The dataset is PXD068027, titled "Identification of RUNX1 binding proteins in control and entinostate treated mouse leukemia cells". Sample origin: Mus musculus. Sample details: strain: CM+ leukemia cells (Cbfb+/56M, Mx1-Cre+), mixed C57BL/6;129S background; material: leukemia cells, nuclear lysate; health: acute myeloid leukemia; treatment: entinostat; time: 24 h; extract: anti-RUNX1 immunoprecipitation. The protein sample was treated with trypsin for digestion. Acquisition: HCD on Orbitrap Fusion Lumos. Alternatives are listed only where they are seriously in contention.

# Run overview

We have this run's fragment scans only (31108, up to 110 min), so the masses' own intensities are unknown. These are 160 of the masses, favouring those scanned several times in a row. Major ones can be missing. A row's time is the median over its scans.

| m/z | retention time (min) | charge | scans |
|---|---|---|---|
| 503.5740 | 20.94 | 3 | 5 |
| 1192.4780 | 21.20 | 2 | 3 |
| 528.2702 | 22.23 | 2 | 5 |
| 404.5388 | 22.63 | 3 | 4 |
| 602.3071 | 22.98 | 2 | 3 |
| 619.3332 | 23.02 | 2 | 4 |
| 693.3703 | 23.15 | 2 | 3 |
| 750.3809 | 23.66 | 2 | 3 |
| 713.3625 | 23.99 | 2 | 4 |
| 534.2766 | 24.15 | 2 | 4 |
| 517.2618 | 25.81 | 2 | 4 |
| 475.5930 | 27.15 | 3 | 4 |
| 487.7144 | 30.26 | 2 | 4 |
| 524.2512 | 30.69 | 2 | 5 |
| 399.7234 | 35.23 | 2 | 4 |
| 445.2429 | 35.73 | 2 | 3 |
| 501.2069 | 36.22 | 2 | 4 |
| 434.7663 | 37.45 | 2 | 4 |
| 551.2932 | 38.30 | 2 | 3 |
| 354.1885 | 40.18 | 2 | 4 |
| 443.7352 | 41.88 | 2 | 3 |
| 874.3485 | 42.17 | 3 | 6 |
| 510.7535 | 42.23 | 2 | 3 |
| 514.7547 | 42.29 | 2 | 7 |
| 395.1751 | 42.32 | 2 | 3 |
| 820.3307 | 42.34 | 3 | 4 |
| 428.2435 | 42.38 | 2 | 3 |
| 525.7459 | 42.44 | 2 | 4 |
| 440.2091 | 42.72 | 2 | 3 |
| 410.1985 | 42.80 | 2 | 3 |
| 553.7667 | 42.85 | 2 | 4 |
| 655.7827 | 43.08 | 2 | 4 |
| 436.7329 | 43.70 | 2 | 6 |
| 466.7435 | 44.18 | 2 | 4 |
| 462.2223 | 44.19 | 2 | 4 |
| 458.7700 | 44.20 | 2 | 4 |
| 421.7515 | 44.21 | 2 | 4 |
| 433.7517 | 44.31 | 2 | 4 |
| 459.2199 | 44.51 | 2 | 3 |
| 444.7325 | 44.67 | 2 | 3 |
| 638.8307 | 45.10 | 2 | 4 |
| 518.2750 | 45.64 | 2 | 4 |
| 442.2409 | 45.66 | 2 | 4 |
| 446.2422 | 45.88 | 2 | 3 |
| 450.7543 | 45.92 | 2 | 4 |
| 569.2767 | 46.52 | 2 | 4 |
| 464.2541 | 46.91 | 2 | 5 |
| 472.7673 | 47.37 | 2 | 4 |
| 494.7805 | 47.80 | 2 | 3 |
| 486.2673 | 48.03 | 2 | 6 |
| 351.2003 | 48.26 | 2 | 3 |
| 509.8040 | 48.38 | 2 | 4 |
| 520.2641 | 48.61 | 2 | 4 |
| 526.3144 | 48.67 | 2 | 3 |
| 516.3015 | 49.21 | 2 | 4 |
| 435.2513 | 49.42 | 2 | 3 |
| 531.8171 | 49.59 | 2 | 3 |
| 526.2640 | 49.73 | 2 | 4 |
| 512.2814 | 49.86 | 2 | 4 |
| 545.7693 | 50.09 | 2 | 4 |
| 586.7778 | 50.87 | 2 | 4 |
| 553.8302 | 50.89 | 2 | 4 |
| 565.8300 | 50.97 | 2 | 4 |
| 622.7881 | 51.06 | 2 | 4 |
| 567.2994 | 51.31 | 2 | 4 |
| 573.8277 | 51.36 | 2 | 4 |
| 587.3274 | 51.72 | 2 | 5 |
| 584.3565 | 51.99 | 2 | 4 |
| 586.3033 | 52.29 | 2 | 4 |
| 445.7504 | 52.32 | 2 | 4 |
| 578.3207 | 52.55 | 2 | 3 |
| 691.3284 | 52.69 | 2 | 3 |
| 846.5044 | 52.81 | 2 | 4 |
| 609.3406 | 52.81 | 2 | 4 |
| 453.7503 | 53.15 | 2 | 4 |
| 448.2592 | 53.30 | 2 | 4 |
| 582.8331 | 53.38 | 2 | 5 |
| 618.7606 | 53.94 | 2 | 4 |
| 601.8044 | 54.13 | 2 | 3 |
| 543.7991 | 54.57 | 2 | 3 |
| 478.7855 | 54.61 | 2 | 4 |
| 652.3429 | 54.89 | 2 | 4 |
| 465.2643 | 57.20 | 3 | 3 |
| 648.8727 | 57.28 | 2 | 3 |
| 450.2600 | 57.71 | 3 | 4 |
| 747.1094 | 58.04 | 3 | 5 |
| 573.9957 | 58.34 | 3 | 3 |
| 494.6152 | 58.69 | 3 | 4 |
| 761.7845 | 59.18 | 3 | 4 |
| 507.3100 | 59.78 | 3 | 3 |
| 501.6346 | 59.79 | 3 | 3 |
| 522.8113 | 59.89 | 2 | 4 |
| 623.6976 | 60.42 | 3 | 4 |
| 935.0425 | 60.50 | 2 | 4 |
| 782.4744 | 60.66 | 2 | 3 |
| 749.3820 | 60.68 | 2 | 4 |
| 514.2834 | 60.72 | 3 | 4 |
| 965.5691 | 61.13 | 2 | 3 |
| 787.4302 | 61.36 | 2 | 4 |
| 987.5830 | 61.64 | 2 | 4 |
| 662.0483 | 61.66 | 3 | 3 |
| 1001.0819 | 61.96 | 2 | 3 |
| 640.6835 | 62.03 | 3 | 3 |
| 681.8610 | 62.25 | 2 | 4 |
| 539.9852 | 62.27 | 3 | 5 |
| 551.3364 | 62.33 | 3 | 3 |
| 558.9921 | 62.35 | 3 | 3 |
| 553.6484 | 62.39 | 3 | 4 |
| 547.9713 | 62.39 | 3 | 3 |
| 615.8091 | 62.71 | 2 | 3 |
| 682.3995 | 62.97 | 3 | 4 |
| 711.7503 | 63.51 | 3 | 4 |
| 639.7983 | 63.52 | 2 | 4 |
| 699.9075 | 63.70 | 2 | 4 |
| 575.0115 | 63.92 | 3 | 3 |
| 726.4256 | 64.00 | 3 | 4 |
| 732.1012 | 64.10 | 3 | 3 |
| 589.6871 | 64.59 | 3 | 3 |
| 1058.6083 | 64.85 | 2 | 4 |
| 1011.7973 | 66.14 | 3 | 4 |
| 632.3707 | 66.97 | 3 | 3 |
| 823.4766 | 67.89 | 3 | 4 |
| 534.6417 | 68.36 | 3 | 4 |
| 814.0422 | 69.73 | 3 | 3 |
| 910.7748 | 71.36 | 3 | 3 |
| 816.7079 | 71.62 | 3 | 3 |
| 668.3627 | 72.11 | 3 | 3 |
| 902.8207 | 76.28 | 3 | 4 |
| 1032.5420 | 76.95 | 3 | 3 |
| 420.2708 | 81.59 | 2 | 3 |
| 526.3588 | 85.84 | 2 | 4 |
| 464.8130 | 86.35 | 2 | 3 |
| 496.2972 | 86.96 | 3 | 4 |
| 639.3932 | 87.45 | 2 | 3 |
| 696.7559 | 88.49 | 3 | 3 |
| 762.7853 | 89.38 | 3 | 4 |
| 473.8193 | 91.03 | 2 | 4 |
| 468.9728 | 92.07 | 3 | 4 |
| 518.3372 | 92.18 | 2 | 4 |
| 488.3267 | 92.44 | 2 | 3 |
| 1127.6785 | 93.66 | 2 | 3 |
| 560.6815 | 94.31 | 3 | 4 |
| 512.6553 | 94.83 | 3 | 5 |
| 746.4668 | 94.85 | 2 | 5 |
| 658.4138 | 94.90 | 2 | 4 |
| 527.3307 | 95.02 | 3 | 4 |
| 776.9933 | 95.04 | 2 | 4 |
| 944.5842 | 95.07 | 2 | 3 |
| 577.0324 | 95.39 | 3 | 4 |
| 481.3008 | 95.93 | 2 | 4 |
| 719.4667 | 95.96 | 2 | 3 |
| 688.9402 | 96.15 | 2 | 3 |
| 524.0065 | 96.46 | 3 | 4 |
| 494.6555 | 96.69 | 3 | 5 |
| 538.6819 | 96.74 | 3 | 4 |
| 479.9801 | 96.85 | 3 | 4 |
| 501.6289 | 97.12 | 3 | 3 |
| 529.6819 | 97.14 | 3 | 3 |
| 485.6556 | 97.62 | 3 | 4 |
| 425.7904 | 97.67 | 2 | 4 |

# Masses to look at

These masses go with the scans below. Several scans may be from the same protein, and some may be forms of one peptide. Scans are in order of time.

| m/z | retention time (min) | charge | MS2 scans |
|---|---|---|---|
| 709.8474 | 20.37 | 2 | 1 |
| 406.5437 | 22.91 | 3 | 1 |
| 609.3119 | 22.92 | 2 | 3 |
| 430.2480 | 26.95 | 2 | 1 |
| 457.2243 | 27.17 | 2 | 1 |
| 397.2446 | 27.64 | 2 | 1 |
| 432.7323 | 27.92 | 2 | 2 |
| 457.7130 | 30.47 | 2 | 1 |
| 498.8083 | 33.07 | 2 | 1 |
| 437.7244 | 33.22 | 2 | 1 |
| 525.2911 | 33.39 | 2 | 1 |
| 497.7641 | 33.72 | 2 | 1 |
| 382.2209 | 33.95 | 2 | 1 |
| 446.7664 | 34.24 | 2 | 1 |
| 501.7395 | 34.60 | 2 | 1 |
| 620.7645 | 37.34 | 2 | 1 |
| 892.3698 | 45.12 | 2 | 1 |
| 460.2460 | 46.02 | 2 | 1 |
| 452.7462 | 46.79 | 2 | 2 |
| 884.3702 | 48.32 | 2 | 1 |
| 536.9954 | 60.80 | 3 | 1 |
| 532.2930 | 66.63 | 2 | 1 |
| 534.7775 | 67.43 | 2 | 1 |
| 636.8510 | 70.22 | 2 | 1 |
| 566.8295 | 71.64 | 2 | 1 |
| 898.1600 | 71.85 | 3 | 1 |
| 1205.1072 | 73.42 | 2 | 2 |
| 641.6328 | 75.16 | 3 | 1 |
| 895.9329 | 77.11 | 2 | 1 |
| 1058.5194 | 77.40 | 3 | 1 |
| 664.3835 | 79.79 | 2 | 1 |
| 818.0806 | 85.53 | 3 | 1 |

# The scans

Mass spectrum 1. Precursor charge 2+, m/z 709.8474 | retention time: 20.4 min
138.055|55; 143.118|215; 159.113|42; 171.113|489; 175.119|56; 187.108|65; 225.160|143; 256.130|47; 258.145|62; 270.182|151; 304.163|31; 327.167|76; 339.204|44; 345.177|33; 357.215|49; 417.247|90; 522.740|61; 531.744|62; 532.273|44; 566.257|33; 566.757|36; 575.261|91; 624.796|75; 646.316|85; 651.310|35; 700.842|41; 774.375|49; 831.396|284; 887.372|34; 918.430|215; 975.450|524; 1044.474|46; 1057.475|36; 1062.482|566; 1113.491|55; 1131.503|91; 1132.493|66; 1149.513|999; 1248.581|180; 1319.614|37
Proposed peptides:
#1 VAVSSGSGQNDLER (0.99)
From: GMP reductase 1 (Gmpr, Q9DCZ1)
Ion assignments: a2 143.118; internal-VS-CO 159.113; b2 171.113; y1 175.119; internal-VS 187.108; internal-AVS 258.145; b3 270.182; y2 304.163; b4-H2O 339.204; internal-AVSS 345.177; b4 357.215; y3 417.247; y10-H2O++ 522.740; y10++ 531.744; y4 532.273; y11-H2O++ 566.257; y11-H2O++ 13C 566.757; y11++ 575.261; y12++ 624.796; y5 646.316; y13-H2O++ 651.310; parent-H2O++ 700.842; y6 774.375; y7 831.396; y8 918.430; y9 975.450; y10-H2O 1044.474; y10 1062.482; y11-H2O 1131.503; y11-NH3 1132.493; y11 1149.513; y12 1248.581; y13 1319.614

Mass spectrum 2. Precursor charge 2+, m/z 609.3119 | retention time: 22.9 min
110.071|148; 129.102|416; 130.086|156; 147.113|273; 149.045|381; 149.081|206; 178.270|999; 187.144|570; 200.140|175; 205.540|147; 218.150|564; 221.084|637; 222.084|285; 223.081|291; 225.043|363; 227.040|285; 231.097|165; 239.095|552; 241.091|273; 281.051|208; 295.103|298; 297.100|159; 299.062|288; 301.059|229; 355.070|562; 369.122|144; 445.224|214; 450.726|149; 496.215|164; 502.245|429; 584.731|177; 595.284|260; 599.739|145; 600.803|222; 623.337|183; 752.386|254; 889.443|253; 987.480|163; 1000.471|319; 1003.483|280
Proposed peptides:
#1 TLNHEIYEAK (0.99)
From: Amine oxidase [flavin-containing] B (Maob, Q8BW75)
Ion assignments: immonium H 110.071; y1-H2O 129.102; y1-NH3 130.086; y1 147.113; a2 187.144; y2-H2O 200.140; y2 218.150; y7++ 445.224; y8++ 502.245; b5 595.284; parent-NH3++ 600.803; y5 623.337; y6 752.386; y7 889.443; b8 1000.471; y8 1003.483

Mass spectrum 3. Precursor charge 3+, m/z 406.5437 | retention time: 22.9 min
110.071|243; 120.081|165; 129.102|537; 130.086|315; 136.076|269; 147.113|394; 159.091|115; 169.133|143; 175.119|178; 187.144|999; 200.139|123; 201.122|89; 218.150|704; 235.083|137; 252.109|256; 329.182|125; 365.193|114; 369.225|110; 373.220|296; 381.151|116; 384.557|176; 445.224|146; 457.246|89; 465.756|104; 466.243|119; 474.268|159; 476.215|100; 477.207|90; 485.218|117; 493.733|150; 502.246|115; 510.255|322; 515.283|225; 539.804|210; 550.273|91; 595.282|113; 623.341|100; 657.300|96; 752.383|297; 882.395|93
Same neutral mass as scan 2, at another charge and at about the same time. The peaks in common include that scan's b5, y1, y2, y5, y6, y7++ and y8++.
Proposed peptides:
#1 TLNHEIYEAK (0.99)
From: Amine oxidase [flavin-containing] B (Maob, Q8BW75)
Ion assignments: immonium H 110.071; y1-H2O 129.102; y1-NH3 130.086; immonium Y 136.076; y1 147.113; a2 187.144; y2-H2O 200.139; y2-NH3 201.122; y2 218.150; internal-NH 252.109; b3 329.182; internal-LNH 365.193; internal-NHE 381.151; y7++ 445.224; b4 466.243; y8-NH3++ 493.733; y8++ 502.246; y4 510.255; y9-NH3++ 550.273; b5 595.282; y5 623.341; y6 752.383

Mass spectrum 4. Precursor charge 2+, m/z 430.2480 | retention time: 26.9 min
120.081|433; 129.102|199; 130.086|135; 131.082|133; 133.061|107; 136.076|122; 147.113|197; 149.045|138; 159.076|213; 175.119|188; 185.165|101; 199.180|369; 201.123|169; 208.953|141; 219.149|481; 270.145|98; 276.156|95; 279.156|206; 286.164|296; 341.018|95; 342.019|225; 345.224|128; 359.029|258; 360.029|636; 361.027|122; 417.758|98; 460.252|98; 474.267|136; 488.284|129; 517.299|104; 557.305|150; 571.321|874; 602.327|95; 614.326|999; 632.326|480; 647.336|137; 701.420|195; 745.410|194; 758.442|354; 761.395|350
Proposed peptides:
#1 TGAQELLK (0.90)
From: Gelsolin (Gsn, P13020)
Ion assignments: y1-H2O 129.102; y1-NH3 130.086; a2 131.082; y1 147.113; b2 159.076; y6 701.420; y7 758.442

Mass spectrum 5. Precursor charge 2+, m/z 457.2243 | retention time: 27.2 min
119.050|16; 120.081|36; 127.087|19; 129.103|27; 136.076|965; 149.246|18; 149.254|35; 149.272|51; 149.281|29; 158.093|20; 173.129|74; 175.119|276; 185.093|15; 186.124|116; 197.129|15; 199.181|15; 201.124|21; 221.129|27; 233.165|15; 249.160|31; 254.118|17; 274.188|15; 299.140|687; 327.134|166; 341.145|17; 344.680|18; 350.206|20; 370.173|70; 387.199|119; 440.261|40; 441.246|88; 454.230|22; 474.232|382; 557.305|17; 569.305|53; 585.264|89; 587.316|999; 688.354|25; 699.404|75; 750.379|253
Proposed peptides:
#1 YYLSPDR (0.99)
From: Polyunsaturated fatty acid 5-lipoxygenase (Alox5, P48999)
Ion assignments: immonium Y 136.076; y1-NH3 158.093; internal-LS-CO 173.129; y1 175.119; internal-SP 185.093; internal-LS 201.124; a2 299.140; b2 327.134; y3-NH3 370.173; y3 387.199; y4 474.232; y5-H2O 569.305; y5 587.316; y6 750.379

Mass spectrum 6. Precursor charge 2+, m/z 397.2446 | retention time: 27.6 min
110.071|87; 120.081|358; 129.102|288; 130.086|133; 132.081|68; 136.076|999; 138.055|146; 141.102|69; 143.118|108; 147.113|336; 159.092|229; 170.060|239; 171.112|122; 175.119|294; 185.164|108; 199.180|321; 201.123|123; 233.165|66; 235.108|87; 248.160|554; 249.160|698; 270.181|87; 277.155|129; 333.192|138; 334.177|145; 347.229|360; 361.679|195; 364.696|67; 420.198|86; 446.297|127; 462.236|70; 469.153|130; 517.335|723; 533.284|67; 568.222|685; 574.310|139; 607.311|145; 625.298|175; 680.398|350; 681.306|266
Proposed peptides:
#1 LYAVVTK (0.99)
From: Tyrosine-protein kinase Lyn (Lyn, P25911)
Ion assignments: y1-H2O 129.102; y1-NH3 130.086; immonium Y 136.076; internal-AV-CO 143.118; y1 147.113; internal-AV 171.112; internal-VT 201.123; internal-YA 235.108; y2 248.160; a2 249.160; internal-AVV 270.181; b2 277.155; internal-YAV 334.177; y3 347.229; y4 446.297; y5 517.335; y6 680.398

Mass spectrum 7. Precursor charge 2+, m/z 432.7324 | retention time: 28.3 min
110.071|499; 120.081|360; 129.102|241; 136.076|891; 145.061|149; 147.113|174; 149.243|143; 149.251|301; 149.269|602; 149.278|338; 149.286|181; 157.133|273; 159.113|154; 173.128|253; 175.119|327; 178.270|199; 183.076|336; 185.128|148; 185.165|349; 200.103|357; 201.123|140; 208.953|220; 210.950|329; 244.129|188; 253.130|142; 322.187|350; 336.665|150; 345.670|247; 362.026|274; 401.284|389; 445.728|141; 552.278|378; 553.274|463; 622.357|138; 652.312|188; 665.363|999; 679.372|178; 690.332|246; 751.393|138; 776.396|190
Proposed peptides:
#1 AQLTEFR (0.95)
From: Origin recognition complex subunit 2 (Orc2, Q60862)
Ion assignments: immonium F 120.081; y1 175.119; b2-NH3 183.076; b2 200.103; y2 322.187; y4 552.278; y5 665.363; y6-NH3 776.396

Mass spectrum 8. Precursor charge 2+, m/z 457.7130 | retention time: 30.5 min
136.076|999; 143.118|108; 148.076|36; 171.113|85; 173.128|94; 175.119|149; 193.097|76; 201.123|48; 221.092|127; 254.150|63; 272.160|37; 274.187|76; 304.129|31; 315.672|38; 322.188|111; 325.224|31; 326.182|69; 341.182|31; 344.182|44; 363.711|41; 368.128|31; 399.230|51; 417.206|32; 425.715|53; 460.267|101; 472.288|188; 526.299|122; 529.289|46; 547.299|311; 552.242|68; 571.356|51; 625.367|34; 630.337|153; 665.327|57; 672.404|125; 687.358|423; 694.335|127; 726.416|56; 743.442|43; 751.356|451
Proposed peptides:
#1 YGM(ox)SWVR (0.99)
From: ScFv B8E5 protein (scFv B8E5, Q6KB05)
Ion assignments: immonium Y 136.076; y1 175.119; a2 193.097; b2 221.092; y2 274.187; b3-CH4SO 304.129; b3 368.128; parent-CH4SO++ 425.715; y3 460.267; y4-H2O 529.289; y4 547.299; y5-CH4SO 630.337; y6-CH4SO 687.358; y5 694.335; y6 751.356

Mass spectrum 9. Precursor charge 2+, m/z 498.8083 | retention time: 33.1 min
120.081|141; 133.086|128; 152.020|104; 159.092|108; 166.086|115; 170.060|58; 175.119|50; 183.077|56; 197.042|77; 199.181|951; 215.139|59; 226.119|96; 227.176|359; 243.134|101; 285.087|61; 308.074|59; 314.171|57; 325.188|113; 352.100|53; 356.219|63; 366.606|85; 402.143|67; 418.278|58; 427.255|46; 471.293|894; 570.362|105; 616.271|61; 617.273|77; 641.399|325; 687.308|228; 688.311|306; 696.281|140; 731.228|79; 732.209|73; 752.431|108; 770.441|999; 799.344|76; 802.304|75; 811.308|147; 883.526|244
Proposed peptides:
#1 ILEAVPQVK (0.99)
From: GMP reductase 1 (Gmpr, Q9DCZ1)
Ion assignments: a2 199.181; internal-LE-CO 215.139; internal-PQ 226.119; b2 227.176; internal-LE 243.134; internal-LEA 314.171; internal-VPQ 325.188; b3 356.219; b4 427.255; y4 471.293; y5 570.362; y6 641.399; y7-H2O 752.431; y7 770.441; y8 883.526

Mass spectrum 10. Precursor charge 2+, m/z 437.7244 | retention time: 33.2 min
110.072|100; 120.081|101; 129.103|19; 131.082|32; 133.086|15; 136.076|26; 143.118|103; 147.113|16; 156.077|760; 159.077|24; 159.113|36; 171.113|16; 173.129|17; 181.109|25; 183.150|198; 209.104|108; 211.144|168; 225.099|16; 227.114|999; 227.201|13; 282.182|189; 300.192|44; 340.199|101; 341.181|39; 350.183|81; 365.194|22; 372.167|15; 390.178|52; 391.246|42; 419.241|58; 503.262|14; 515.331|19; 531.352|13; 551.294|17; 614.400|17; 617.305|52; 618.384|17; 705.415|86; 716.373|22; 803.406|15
Proposed peptides:
#1 ASVNLHSF (0.90)
From: Proto-oncogene vav (Vav1, P27870)
Ion assignments: immonium H 110.072; immonium F 120.081; a2 131.082; b2 159.077; y3-H2O 372.167; y3 390.178; y4 503.262; y5 617.305; y6 716.373; y7 803.406

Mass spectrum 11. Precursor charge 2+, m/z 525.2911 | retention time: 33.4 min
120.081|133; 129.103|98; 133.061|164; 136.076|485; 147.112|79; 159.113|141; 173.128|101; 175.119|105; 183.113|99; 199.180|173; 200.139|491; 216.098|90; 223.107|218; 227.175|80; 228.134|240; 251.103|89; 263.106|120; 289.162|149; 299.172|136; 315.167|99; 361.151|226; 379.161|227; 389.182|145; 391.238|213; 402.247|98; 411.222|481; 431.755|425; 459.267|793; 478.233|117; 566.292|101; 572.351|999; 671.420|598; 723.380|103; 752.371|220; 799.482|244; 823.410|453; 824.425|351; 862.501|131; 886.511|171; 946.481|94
Proposed peptides:
#1 YSQVLGLGGR (0.99)
From: DNA repair protein XRCC1 (Xrcc1, Q60596)
Ion assignments: immonium Y 136.076; y1 175.119; internal-QV-CO 200.139; internal-SQ 216.098; a2 223.107; internal-QV 228.134; b2 251.103; y3 289.162; internal-SQV 315.167; b3-H2O 361.151; b3 379.161; y4 402.247; y5 459.267; b4 478.233; y6 572.351; y7 671.420; y8 799.482; y9 886.511

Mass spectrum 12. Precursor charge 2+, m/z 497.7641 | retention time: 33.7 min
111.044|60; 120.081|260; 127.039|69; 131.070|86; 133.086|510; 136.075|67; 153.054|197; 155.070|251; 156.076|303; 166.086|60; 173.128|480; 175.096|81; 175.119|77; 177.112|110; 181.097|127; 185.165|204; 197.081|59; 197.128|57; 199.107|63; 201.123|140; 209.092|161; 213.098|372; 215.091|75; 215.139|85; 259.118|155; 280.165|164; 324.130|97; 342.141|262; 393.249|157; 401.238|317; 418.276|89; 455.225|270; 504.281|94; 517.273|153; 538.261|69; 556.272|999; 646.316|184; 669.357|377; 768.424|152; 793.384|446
Proposed peptides:
#1 EPVITLEGH (0.99)
From: Coronin-1A (Coro1a, O89053) (or a close relative)
Ion assignments: y1 156.076; a2 199.107; b2-H2O 209.092; y2 213.098; y3-H2O 324.130; y3 342.141; y4 455.225; y5-H2O 538.261; y5 556.272; y6 669.357; y7 768.424

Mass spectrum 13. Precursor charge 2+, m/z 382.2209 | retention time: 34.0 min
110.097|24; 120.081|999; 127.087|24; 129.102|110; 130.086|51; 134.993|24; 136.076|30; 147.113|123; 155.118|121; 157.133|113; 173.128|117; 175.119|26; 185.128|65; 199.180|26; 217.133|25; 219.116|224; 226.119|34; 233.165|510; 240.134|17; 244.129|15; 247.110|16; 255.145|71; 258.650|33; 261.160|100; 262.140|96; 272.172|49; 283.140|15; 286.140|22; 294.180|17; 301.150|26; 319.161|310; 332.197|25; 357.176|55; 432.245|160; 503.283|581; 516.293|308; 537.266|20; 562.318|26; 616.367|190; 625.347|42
Proposed peptides:
#1 FLALGDK (0.99)
From: Phosphatidylinositol 3,4,5-trisphosphate 5-phosphatase 1 (Inpp5d, Q9ES52)
Ion assignments: immonium F 120.081; y1-H2O 129.102; y1-NH3 130.086; y1 147.113; internal-LA-CO 157.133; internal-LA 185.128; a2 233.165; y2-H2O 244.129; b2 261.160; y2 262.140; internal-LGD 286.140; y3-H2O 301.150; y3 319.161; b3 332.197; internal-ALGD 357.176; y4 432.245; y5 503.283; y6 616.367

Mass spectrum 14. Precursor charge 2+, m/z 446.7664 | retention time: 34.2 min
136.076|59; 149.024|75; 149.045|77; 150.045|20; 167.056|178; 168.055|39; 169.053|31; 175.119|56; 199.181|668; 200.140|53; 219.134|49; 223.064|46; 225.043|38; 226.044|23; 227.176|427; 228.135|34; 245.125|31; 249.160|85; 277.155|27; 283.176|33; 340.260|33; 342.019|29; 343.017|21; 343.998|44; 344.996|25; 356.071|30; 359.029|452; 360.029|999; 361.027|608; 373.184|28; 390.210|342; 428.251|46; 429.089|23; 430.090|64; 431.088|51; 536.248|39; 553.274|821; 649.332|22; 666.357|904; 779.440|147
Proposed peptides:
#1 LLLYSQR (0.95)
From: Phospholipid-transporting ATPase ABCA1 (Abca1, P41233)
Ion assignments: immonium Y 136.076; y1 175.119; a2 199.181; b2 227.176; internal-LY-CO 249.160; internal-LY 277.155; b3 340.260; y3-NH3 373.184; y3 390.210; y4-NH3 536.248; y4 553.274; y5-NH3 649.332; y5 666.357; y6 779.440

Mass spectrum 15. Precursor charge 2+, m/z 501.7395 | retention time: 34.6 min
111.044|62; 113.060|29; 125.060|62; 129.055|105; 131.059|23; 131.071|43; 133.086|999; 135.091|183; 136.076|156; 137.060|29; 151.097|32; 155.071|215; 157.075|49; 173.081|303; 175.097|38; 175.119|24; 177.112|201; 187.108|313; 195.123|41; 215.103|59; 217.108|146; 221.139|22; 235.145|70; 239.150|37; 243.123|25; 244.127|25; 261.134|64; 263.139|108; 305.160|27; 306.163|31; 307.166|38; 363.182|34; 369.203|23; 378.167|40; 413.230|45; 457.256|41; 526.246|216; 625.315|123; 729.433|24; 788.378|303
Proposed peptides:
#1 DVYVYGMR (0.99)
From: Polyunsaturated fatty acid 5-lipoxygenase (Alox5, P48999)
Ion assignments: immonium Y 136.076; y1 175.119; a2 187.108; b2 215.103; y2 306.163; y3 363.182; b3 378.167; y4 526.246; y5 625.315; y6 788.378

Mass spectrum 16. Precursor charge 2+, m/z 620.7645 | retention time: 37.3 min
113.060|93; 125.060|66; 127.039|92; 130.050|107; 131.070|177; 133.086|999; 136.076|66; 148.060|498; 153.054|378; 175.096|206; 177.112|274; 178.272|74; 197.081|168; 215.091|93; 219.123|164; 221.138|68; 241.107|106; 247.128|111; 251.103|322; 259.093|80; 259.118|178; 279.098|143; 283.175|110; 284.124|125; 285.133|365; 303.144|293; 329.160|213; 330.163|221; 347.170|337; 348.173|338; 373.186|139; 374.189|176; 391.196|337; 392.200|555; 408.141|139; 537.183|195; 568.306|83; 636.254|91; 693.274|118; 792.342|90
Proposed peptides:
#1 DYEEVGVDSVE (0.99)
From: Tubulin alpha-1B chain (Tuba1b, P05213) (or a close relative)
Ion assignments: y1-H2O 130.050; immonium Y 136.076; y1 148.060; y2 247.128; a2 251.103; b2 279.098; b3 408.141; b4 537.183; b5 636.254; b6 693.274; b7 792.342

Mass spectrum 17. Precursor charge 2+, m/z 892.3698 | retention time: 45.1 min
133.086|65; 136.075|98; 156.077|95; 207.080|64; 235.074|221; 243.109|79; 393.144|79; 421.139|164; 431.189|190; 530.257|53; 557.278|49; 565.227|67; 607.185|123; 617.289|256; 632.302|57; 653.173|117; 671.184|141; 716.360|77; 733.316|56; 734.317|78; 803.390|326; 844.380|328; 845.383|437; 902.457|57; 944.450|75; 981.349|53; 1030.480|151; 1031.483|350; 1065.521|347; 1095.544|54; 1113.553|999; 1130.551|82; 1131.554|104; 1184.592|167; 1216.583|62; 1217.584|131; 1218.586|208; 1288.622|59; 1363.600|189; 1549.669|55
Proposed peptides:
#1 M[+15.9949]SGEC[+45.9877]TPNVSVSVSTSH (0.90)
From: Keratin, type II cytoskeletal 1 (Krt1, P04104) (or a close relative), a common contaminant
Ion assignments: y1 156.077; a2 207.080; b2 235.074; y2 243.109; a4 393.144; b4 421.139; y4 431.189; y5 530.257; y11++ 557.278; b6-CH4SO 607.185; y6 617.289; b6-H2O 653.173; b6 671.184; y7 716.360; y8 803.390; y9 902.457; b9 981.349; y11-H2O 1095.544; y11 1113.553; y13 1363.600; y15 1549.669

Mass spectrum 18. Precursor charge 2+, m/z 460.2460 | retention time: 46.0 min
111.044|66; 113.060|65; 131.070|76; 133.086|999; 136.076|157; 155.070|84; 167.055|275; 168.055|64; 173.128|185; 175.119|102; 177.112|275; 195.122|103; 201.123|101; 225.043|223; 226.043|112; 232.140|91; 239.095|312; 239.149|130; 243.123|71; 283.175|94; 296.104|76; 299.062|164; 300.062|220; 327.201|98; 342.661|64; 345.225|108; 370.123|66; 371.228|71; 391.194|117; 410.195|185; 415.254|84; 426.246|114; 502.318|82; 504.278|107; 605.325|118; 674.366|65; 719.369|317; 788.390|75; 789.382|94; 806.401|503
Proposed peptides:
#1 ISNTISER (0.99)
From: Polyunsaturated fatty acid 5-lipoxygenase (Alox5, P48999)
Ion assignments: a2 173.128; y1 175.119; b2 201.123; y3 391.194; y4 504.278; y5 605.325; y6 719.369; y7-H2O 788.390; y7 806.401

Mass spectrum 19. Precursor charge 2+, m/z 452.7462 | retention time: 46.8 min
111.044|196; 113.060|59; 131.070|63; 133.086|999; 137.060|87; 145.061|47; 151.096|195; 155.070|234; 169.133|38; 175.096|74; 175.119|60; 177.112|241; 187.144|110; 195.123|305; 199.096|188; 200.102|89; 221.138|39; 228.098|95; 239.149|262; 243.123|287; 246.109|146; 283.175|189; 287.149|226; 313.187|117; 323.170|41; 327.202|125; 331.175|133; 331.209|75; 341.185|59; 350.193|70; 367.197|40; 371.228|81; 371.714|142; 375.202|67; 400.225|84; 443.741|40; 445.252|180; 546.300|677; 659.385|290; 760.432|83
Proposed peptides:
#1 SASLDGAKR (0.90)
From: Dual specificity protein phosphatase 1 (Dusp1, P28563)
Ion assignments: y1 175.119; b3-H2O 228.098; b3 246.109; b4-H2O 341.185; y8-H2O++ 400.225; parent-H2O++ 443.741; y5 546.300; y6 659.385

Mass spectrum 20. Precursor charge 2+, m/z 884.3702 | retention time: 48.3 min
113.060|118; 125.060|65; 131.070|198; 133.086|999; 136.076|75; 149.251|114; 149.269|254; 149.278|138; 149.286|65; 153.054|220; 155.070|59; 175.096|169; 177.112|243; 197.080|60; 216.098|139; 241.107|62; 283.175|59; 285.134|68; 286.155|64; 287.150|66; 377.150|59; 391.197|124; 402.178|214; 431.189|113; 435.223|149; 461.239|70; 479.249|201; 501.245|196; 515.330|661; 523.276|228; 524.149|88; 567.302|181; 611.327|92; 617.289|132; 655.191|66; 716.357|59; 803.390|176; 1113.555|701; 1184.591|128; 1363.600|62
Relative to scan 17, the neutral mass is about 16.00 Da lighter. Recurring here: that scan's y4, y6, y7, y8, y11 and y13. Shifted by that mass: that scan's b6 to 655.191.
Proposed peptides:
#1 MSGEC[+45.9877]TPNVSVSVSTSH (0.90)
From: Keratin, type II cytoskeletal 1 (Krt1, P04104) (or a close relative), a common contaminant
Ion assignments: y4 431.189; y6 617.289; b6 655.191; y7 716.357; y8 803.390; y11 1113.555; y13 1363.600

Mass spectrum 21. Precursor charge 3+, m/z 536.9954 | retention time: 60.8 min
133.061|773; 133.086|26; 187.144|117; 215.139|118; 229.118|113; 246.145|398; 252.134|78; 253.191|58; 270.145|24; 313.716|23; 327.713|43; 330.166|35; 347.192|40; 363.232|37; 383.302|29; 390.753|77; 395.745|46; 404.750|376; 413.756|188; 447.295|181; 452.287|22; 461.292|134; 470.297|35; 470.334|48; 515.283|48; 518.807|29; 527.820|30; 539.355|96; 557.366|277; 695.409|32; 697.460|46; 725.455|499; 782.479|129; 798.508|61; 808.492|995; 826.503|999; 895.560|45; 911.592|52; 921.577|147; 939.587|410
Proposed peptides: no peptide assigned

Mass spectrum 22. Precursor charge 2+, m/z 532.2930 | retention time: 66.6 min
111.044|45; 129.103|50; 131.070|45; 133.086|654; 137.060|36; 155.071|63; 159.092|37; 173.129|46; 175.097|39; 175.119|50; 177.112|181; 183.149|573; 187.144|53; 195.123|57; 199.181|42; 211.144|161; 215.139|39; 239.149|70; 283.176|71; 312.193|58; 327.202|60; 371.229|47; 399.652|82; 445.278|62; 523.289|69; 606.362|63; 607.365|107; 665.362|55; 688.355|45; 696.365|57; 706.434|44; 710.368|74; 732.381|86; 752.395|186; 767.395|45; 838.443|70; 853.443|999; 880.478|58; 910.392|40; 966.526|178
Proposed peptides:
#1 PITSTFLER (0.99)
From: Amine oxidase [flavin-containing] B (Maob, Q8BW75)
Ion assignments: y1 175.119; a2 183.149; internal-IT-CO 187.144; b2 211.144; internal-IT 215.139; b3 312.193; parent-H2O++ 523.289; y5 665.362; y6 752.395; y7 853.443; y8 966.526

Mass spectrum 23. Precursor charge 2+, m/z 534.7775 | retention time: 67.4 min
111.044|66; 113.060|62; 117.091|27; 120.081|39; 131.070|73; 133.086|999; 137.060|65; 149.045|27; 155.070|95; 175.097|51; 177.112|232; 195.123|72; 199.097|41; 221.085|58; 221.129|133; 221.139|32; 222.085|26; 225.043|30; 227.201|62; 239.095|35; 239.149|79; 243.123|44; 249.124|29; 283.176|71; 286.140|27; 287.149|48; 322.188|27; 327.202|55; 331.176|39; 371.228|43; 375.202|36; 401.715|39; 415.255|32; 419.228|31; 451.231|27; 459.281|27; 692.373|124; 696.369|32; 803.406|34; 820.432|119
Proposed peptides:
#1 TFQGALEFR (0.98)
From: ATP-binding cassette sub-family B member 10, mitochondrial (Abcb10, Q9JI39)
Ion assignments: immonium F 120.081; a2 221.129; b2 249.124; y2 322.188; y7-H2O++ 401.715; y3 451.231; y6 692.373; y7-NH3 803.406; y7 820.432

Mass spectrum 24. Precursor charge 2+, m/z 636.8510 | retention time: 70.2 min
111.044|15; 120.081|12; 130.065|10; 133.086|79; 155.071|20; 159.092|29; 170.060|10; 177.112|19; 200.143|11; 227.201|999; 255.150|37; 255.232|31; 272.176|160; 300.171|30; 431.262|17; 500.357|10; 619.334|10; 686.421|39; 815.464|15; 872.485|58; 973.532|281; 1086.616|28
Proposed peptides:
#1 WITGEGEIVLR (0.99)
From: Polyunsaturated fatty acid 5-lipoxygenase (Alox5, P48999)
Ion assignments: immonium W 159.092; a2 272.176; b2 300.171; y4 500.357; y6 686.421; y7 815.464; y8 872.485; y9 973.532; y10 1086.616

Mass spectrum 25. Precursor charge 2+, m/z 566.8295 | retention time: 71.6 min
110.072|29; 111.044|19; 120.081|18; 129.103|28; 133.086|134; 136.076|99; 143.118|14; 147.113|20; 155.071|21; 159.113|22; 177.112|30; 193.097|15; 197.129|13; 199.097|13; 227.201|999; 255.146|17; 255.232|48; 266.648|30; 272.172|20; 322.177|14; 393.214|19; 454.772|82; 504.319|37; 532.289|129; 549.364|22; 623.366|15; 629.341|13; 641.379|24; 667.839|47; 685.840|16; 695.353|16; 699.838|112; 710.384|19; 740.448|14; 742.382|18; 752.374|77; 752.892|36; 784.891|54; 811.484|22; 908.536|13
Proposed peptides:
#1 (pyro)-QLPAVHPLFK (0.90)
From: Polyunsaturated fatty acid 5-lipoxygenase (Alox5, P48999)
Ion assignments: immonium H 110.072; immonium F 120.081; y1-H2O 129.103; y1 147.113; a2 197.129; b3 322.177; b4 393.214; y8++ 454.772; y4 504.319; b6 629.341; y5 641.379; y6 740.448; y7 811.484; y8 908.536

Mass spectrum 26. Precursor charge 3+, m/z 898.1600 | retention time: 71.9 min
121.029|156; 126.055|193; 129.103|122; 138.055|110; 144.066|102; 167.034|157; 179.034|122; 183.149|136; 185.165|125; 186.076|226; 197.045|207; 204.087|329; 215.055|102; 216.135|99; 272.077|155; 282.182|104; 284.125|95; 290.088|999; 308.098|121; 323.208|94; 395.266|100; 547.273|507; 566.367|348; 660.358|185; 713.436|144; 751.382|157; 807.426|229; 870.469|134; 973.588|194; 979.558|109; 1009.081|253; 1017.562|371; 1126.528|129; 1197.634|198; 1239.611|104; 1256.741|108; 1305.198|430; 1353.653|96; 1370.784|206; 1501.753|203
Proposed peptides:
#1 IVPIAIQLNQTPGESNPIFLPTDSK (0.60)
From: Polyunsaturated fatty acid 5-lipoxygenase (Alox5, P48999), if the peptide is right
Ion assignments: y1-H2O 129.103; a2 185.165; y2-H2O 216.135; internal-PIA 282.182; internal-PGE 284.125; internal-PIAI 395.266; y5 547.273; y6 660.358; y14++ 751.382; y7 807.426; y9 1017.562; y14 1501.753

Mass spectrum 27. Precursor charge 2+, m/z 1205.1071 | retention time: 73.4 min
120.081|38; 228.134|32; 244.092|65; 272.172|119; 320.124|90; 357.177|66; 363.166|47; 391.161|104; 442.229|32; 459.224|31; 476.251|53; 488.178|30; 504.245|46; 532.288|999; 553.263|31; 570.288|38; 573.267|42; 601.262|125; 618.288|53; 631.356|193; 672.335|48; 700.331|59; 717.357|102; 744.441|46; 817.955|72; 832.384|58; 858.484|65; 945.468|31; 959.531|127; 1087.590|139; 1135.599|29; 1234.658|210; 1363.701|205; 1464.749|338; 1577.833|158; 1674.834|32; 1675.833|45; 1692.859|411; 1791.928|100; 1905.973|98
Proposed peptides:
#1 FDGALNVDLTEFQTNLVPYPR (0.99)
From: Tubulin alpha-1B chain (Tuba1b, P05213) (or a close relative)
Ion assignments: immonium F 120.081; internal-LN 228.134; internal-DGA 244.092; y2 272.172; b3 320.124; internal-DGAL 357.177; a4 363.166; b4 391.161; internal-LNVD 442.229; a5 476.251; b5 504.245; y4 532.288; b6-NH3 601.262; b6 618.288; y5 631.356; b7-NH3 700.331; b7 717.357; y6 744.441; b8 832.384; y7 858.484; b9 945.468; y8 959.531; y9 1087.590; y10 1234.658; y11 1363.701; y12 1464.749; y13 1577.833; y14-NH3 1675.833; y14 1692.859; y15 1791.928; y16 1905.973

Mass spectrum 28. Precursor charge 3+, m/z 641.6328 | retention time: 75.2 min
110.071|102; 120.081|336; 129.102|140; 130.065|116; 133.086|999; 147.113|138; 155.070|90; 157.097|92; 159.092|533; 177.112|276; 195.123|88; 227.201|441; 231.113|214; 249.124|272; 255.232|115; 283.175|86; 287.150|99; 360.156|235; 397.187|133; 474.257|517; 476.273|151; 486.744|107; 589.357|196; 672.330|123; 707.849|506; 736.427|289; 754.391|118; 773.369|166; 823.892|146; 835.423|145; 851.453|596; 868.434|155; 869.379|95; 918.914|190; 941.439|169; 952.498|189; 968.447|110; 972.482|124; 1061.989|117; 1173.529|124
Proposed peptides:
#1 EFTMAEIEHFVDPTEK (0.99)
From: Glycine--tRNA ligase (Gars1, Q9CZD3)
Ion assignments: immonium H 110.071; immonium F 120.081; y1-H2O 129.102; y1 147.113; a2 249.124; b3-H2O 360.156; y4 474.257; y8++ 486.744; y11++ 672.330; y12++ 707.849; y13++ 773.369; y14++ 823.892; y7 835.423; y8 972.482

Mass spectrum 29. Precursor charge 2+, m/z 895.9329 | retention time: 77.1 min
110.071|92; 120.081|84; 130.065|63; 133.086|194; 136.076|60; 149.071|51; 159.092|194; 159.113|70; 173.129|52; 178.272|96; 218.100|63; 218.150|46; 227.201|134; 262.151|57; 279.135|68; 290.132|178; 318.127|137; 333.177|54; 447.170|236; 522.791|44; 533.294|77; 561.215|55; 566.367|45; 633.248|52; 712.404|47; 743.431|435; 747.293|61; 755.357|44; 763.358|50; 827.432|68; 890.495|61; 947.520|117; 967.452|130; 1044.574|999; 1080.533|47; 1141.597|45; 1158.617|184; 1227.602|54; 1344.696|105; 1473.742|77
Proposed peptides:
#1 WMEWNPGFPLSIDAK (0.99)
From: Polyunsaturated fatty acid 5-lipoxygenase (Alox5, P48999)
Ion assignments: immonium F 120.081; immonium W 159.092; y2 218.150; a2 290.132; b2 318.127; y3 333.177; b3 447.170; y10++ 522.791; y5 533.294; internal-MEWN 561.215; b4 633.248; y7 743.431; b5 747.293; y8 890.495; y9 947.520; y10 1044.574; y11-NH3 1141.597; y11 1158.617; y12 1344.696; y13 1473.742

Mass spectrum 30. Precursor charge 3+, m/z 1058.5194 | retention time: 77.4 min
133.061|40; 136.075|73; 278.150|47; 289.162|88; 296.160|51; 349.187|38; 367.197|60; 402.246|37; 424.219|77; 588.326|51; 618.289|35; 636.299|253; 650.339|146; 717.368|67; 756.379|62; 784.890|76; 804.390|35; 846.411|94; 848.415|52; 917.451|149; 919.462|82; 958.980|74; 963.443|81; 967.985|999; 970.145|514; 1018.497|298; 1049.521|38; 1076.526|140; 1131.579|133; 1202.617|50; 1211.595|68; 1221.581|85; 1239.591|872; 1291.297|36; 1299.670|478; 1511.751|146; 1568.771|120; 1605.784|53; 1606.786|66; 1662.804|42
Proposed peptides:
#1 KSDLFQEDLYPPTAGPDPALTAEEWLGGR (0.99)
From: Coronin-1A (Coro1a, O89053)
Ion assignments: immonium Y 136.075; y3 289.162; b5++ 296.160; internal-PPTA 367.197; y4 402.246; internal-PPTAG 424.219; y5 588.326; y12++ 650.339; y6 717.368; y14++ 756.379; y15++ 784.890; y7 846.411; b7 848.415; y8 917.451; y18++ 919.462; y19-H2O++ 958.980; b8 963.443; y19++ 967.985; y9 1018.497; y20++ 1049.521; b9 1076.526; y10 1131.579; y11 1202.617; a10 1211.595; b10-H2O 1221.581; b10 1239.591; y12 1299.670; y14 1511.751; y15 1568.771; b14 1605.784; b14 13C 1606.786; b15 1662.804

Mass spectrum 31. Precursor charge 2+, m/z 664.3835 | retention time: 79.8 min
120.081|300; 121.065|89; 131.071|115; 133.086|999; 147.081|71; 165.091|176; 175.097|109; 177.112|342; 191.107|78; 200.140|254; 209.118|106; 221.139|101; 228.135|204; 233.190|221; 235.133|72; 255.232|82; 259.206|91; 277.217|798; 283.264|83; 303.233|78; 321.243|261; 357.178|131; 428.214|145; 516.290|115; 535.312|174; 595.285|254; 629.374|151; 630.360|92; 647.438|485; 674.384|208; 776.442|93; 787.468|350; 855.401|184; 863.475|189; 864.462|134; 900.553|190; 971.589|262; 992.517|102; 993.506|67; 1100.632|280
Proposed peptides:
#1 NLEAIISVIAER (0.90)
From: a variant or close relative of Polyunsaturated fatty acid 5-lipoxygenase (Alox5, P48999)
Ion assignments: a2 200.140; b2 228.135; b3 357.178; b4 428.214; y6 674.384; y7 787.468; y8 900.553; y9 971.589; y10 1100.632
Probably mixed in: THNLEPYFESFINNLR, 3+, precursor 665.33. Ions: y4 516.290; b5 595.285; y5 629.374; y6 776.442; b7 855.401; y7 863.475; y8 992.517

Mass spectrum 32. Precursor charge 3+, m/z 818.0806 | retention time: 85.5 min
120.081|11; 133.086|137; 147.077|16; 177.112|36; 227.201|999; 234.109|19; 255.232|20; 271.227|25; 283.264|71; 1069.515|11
Proposed peptides:
#1 LDNLQQEIDFLTALYQAELSQ (0.60)
From: Keratin, type II cytoskeletal 1 (KRT1, P04264, Homo sapiens) (or a close relative), a common contaminant, if the peptide is right
Ion assignments: immonium F 120.081; y1 147.077; y2 234.109; b9 1069.515

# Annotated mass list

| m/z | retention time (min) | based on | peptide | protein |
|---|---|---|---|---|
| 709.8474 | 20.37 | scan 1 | VAVSSGSGQNDLER | Gmpr |
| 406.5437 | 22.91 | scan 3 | TLNHEIYEAK | Maob |
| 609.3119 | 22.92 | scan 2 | TLNHEIYEAK | Maob |
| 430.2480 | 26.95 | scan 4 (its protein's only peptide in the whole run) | TGAQELLK | Gsn (rests on one peptide) |
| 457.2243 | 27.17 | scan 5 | YYLSPDR | Alox5 |
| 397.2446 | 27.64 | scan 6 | LYAVVTK | Lyn |
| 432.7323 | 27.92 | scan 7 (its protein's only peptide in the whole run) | AQLTEFR | Orc2 (rests on one peptide) |
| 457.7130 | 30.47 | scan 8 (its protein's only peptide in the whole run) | YGM(ox)SWVR | scFv B8E5 (rests on one peptide) |
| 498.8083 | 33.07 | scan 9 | ILEAVPQVK | Gmpr |
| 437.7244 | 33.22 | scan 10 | ASVNLHSF | Vav1 |
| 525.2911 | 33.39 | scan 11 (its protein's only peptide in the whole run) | YSQVLGLGGR | Xrcc1 (rests on one peptide) |
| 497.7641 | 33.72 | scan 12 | EPVITLEGH | Coro1a (or a close relative) |
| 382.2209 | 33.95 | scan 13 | FLALGDK | Inpp5d |
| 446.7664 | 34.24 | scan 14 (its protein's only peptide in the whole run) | LLLYSQR | Abca1 (rests on one peptide) |
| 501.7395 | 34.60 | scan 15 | DVYVYGMR | Alox5 |
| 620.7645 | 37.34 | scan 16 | DYEEVGVDSVE | Tuba1b (or a close relative) |
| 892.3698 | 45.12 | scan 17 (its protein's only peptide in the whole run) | M[+15.9949]SGEC[+45.9877]TPNVSVSVSTSH | Krt1 (or a close relative), a contaminant (rests on one peptide) |
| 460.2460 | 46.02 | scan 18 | ISNTISER | Alox5 |
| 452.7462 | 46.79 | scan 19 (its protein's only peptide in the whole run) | SASLDGAKR | Dusp1 (rests on one peptide) |
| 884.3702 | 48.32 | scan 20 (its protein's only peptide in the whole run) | MSGEC[+45.9877]TPNVSVSVSTSH | Krt1 (or a close relative), a contaminant (rests on one peptide) |
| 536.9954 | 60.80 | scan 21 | no label | - |
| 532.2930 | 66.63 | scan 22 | PITSTFLER | Maob |
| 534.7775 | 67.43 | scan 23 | TFQGALEFR | Abcb10 |
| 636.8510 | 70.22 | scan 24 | WITGEGEIVLR | Alox5 |
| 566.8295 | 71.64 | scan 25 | (pyro)-QLPAVHPLFK | Alox5 |
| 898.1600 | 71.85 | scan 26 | IVPIAIQLNQTPGESNPIFLPTDSK (uncertain) | Alox5, if the peptide is right |
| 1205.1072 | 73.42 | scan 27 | FDGALNVDLTEFQTNLVPYPR | Tuba1b (or a close relative) |
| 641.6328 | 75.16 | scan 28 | EFTMAEIEHFVDPTEK | Gars1 |
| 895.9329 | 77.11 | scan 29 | WMEWNPGFPLSIDAK | Alox5 |
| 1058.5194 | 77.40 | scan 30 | KSDLFQEDLYPPTAGPDPALTAEEWLGGR | Coro1a |
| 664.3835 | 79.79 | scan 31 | NLEAIISVIAER | a variant or close relative of Alox5 |
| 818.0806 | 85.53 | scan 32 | LDNLQQEIDFLTALYQAELSQ (uncertain) | KRT1 of Homo sapiens (or a close relative), a contaminant, if the peptide is right |

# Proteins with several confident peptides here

- Scans 1 and 9: 2 peptides of GMP reductase 1 (Gmpr, Q9DCZ1). These scans cover residues 99-112 and 116-124 of its 345 residues.
- Scans 2, 3 and 22: 2 peptides of Amine oxidase [flavin-containing] B (Maob, Q8BW75). These scans cover residues 249-258 and 476-484 of its 520 residues.
- Scans 5, 15, 18, 24, 25, 29 and 31: 7 peptides of Polyunsaturated fatty acid 5-lipoxygenase (Alox5, P48999) or of its close relatives. Scan 26 may belong here too.
- Scans 12 and 30: 2 peptides of Coronin-1A (Coro1a, O89053). These scans cover residues 122-130 and 355-383 of its 461 residues. 1 of the peptides could also come from a close relative.
- Scans 16 and 27: 2 peptides of Tubulin alpha-1B chain (Tuba1b, P05213). These scans cover residues 244-264 and 431-441 of its 451 residues. Each could also come from a close relative.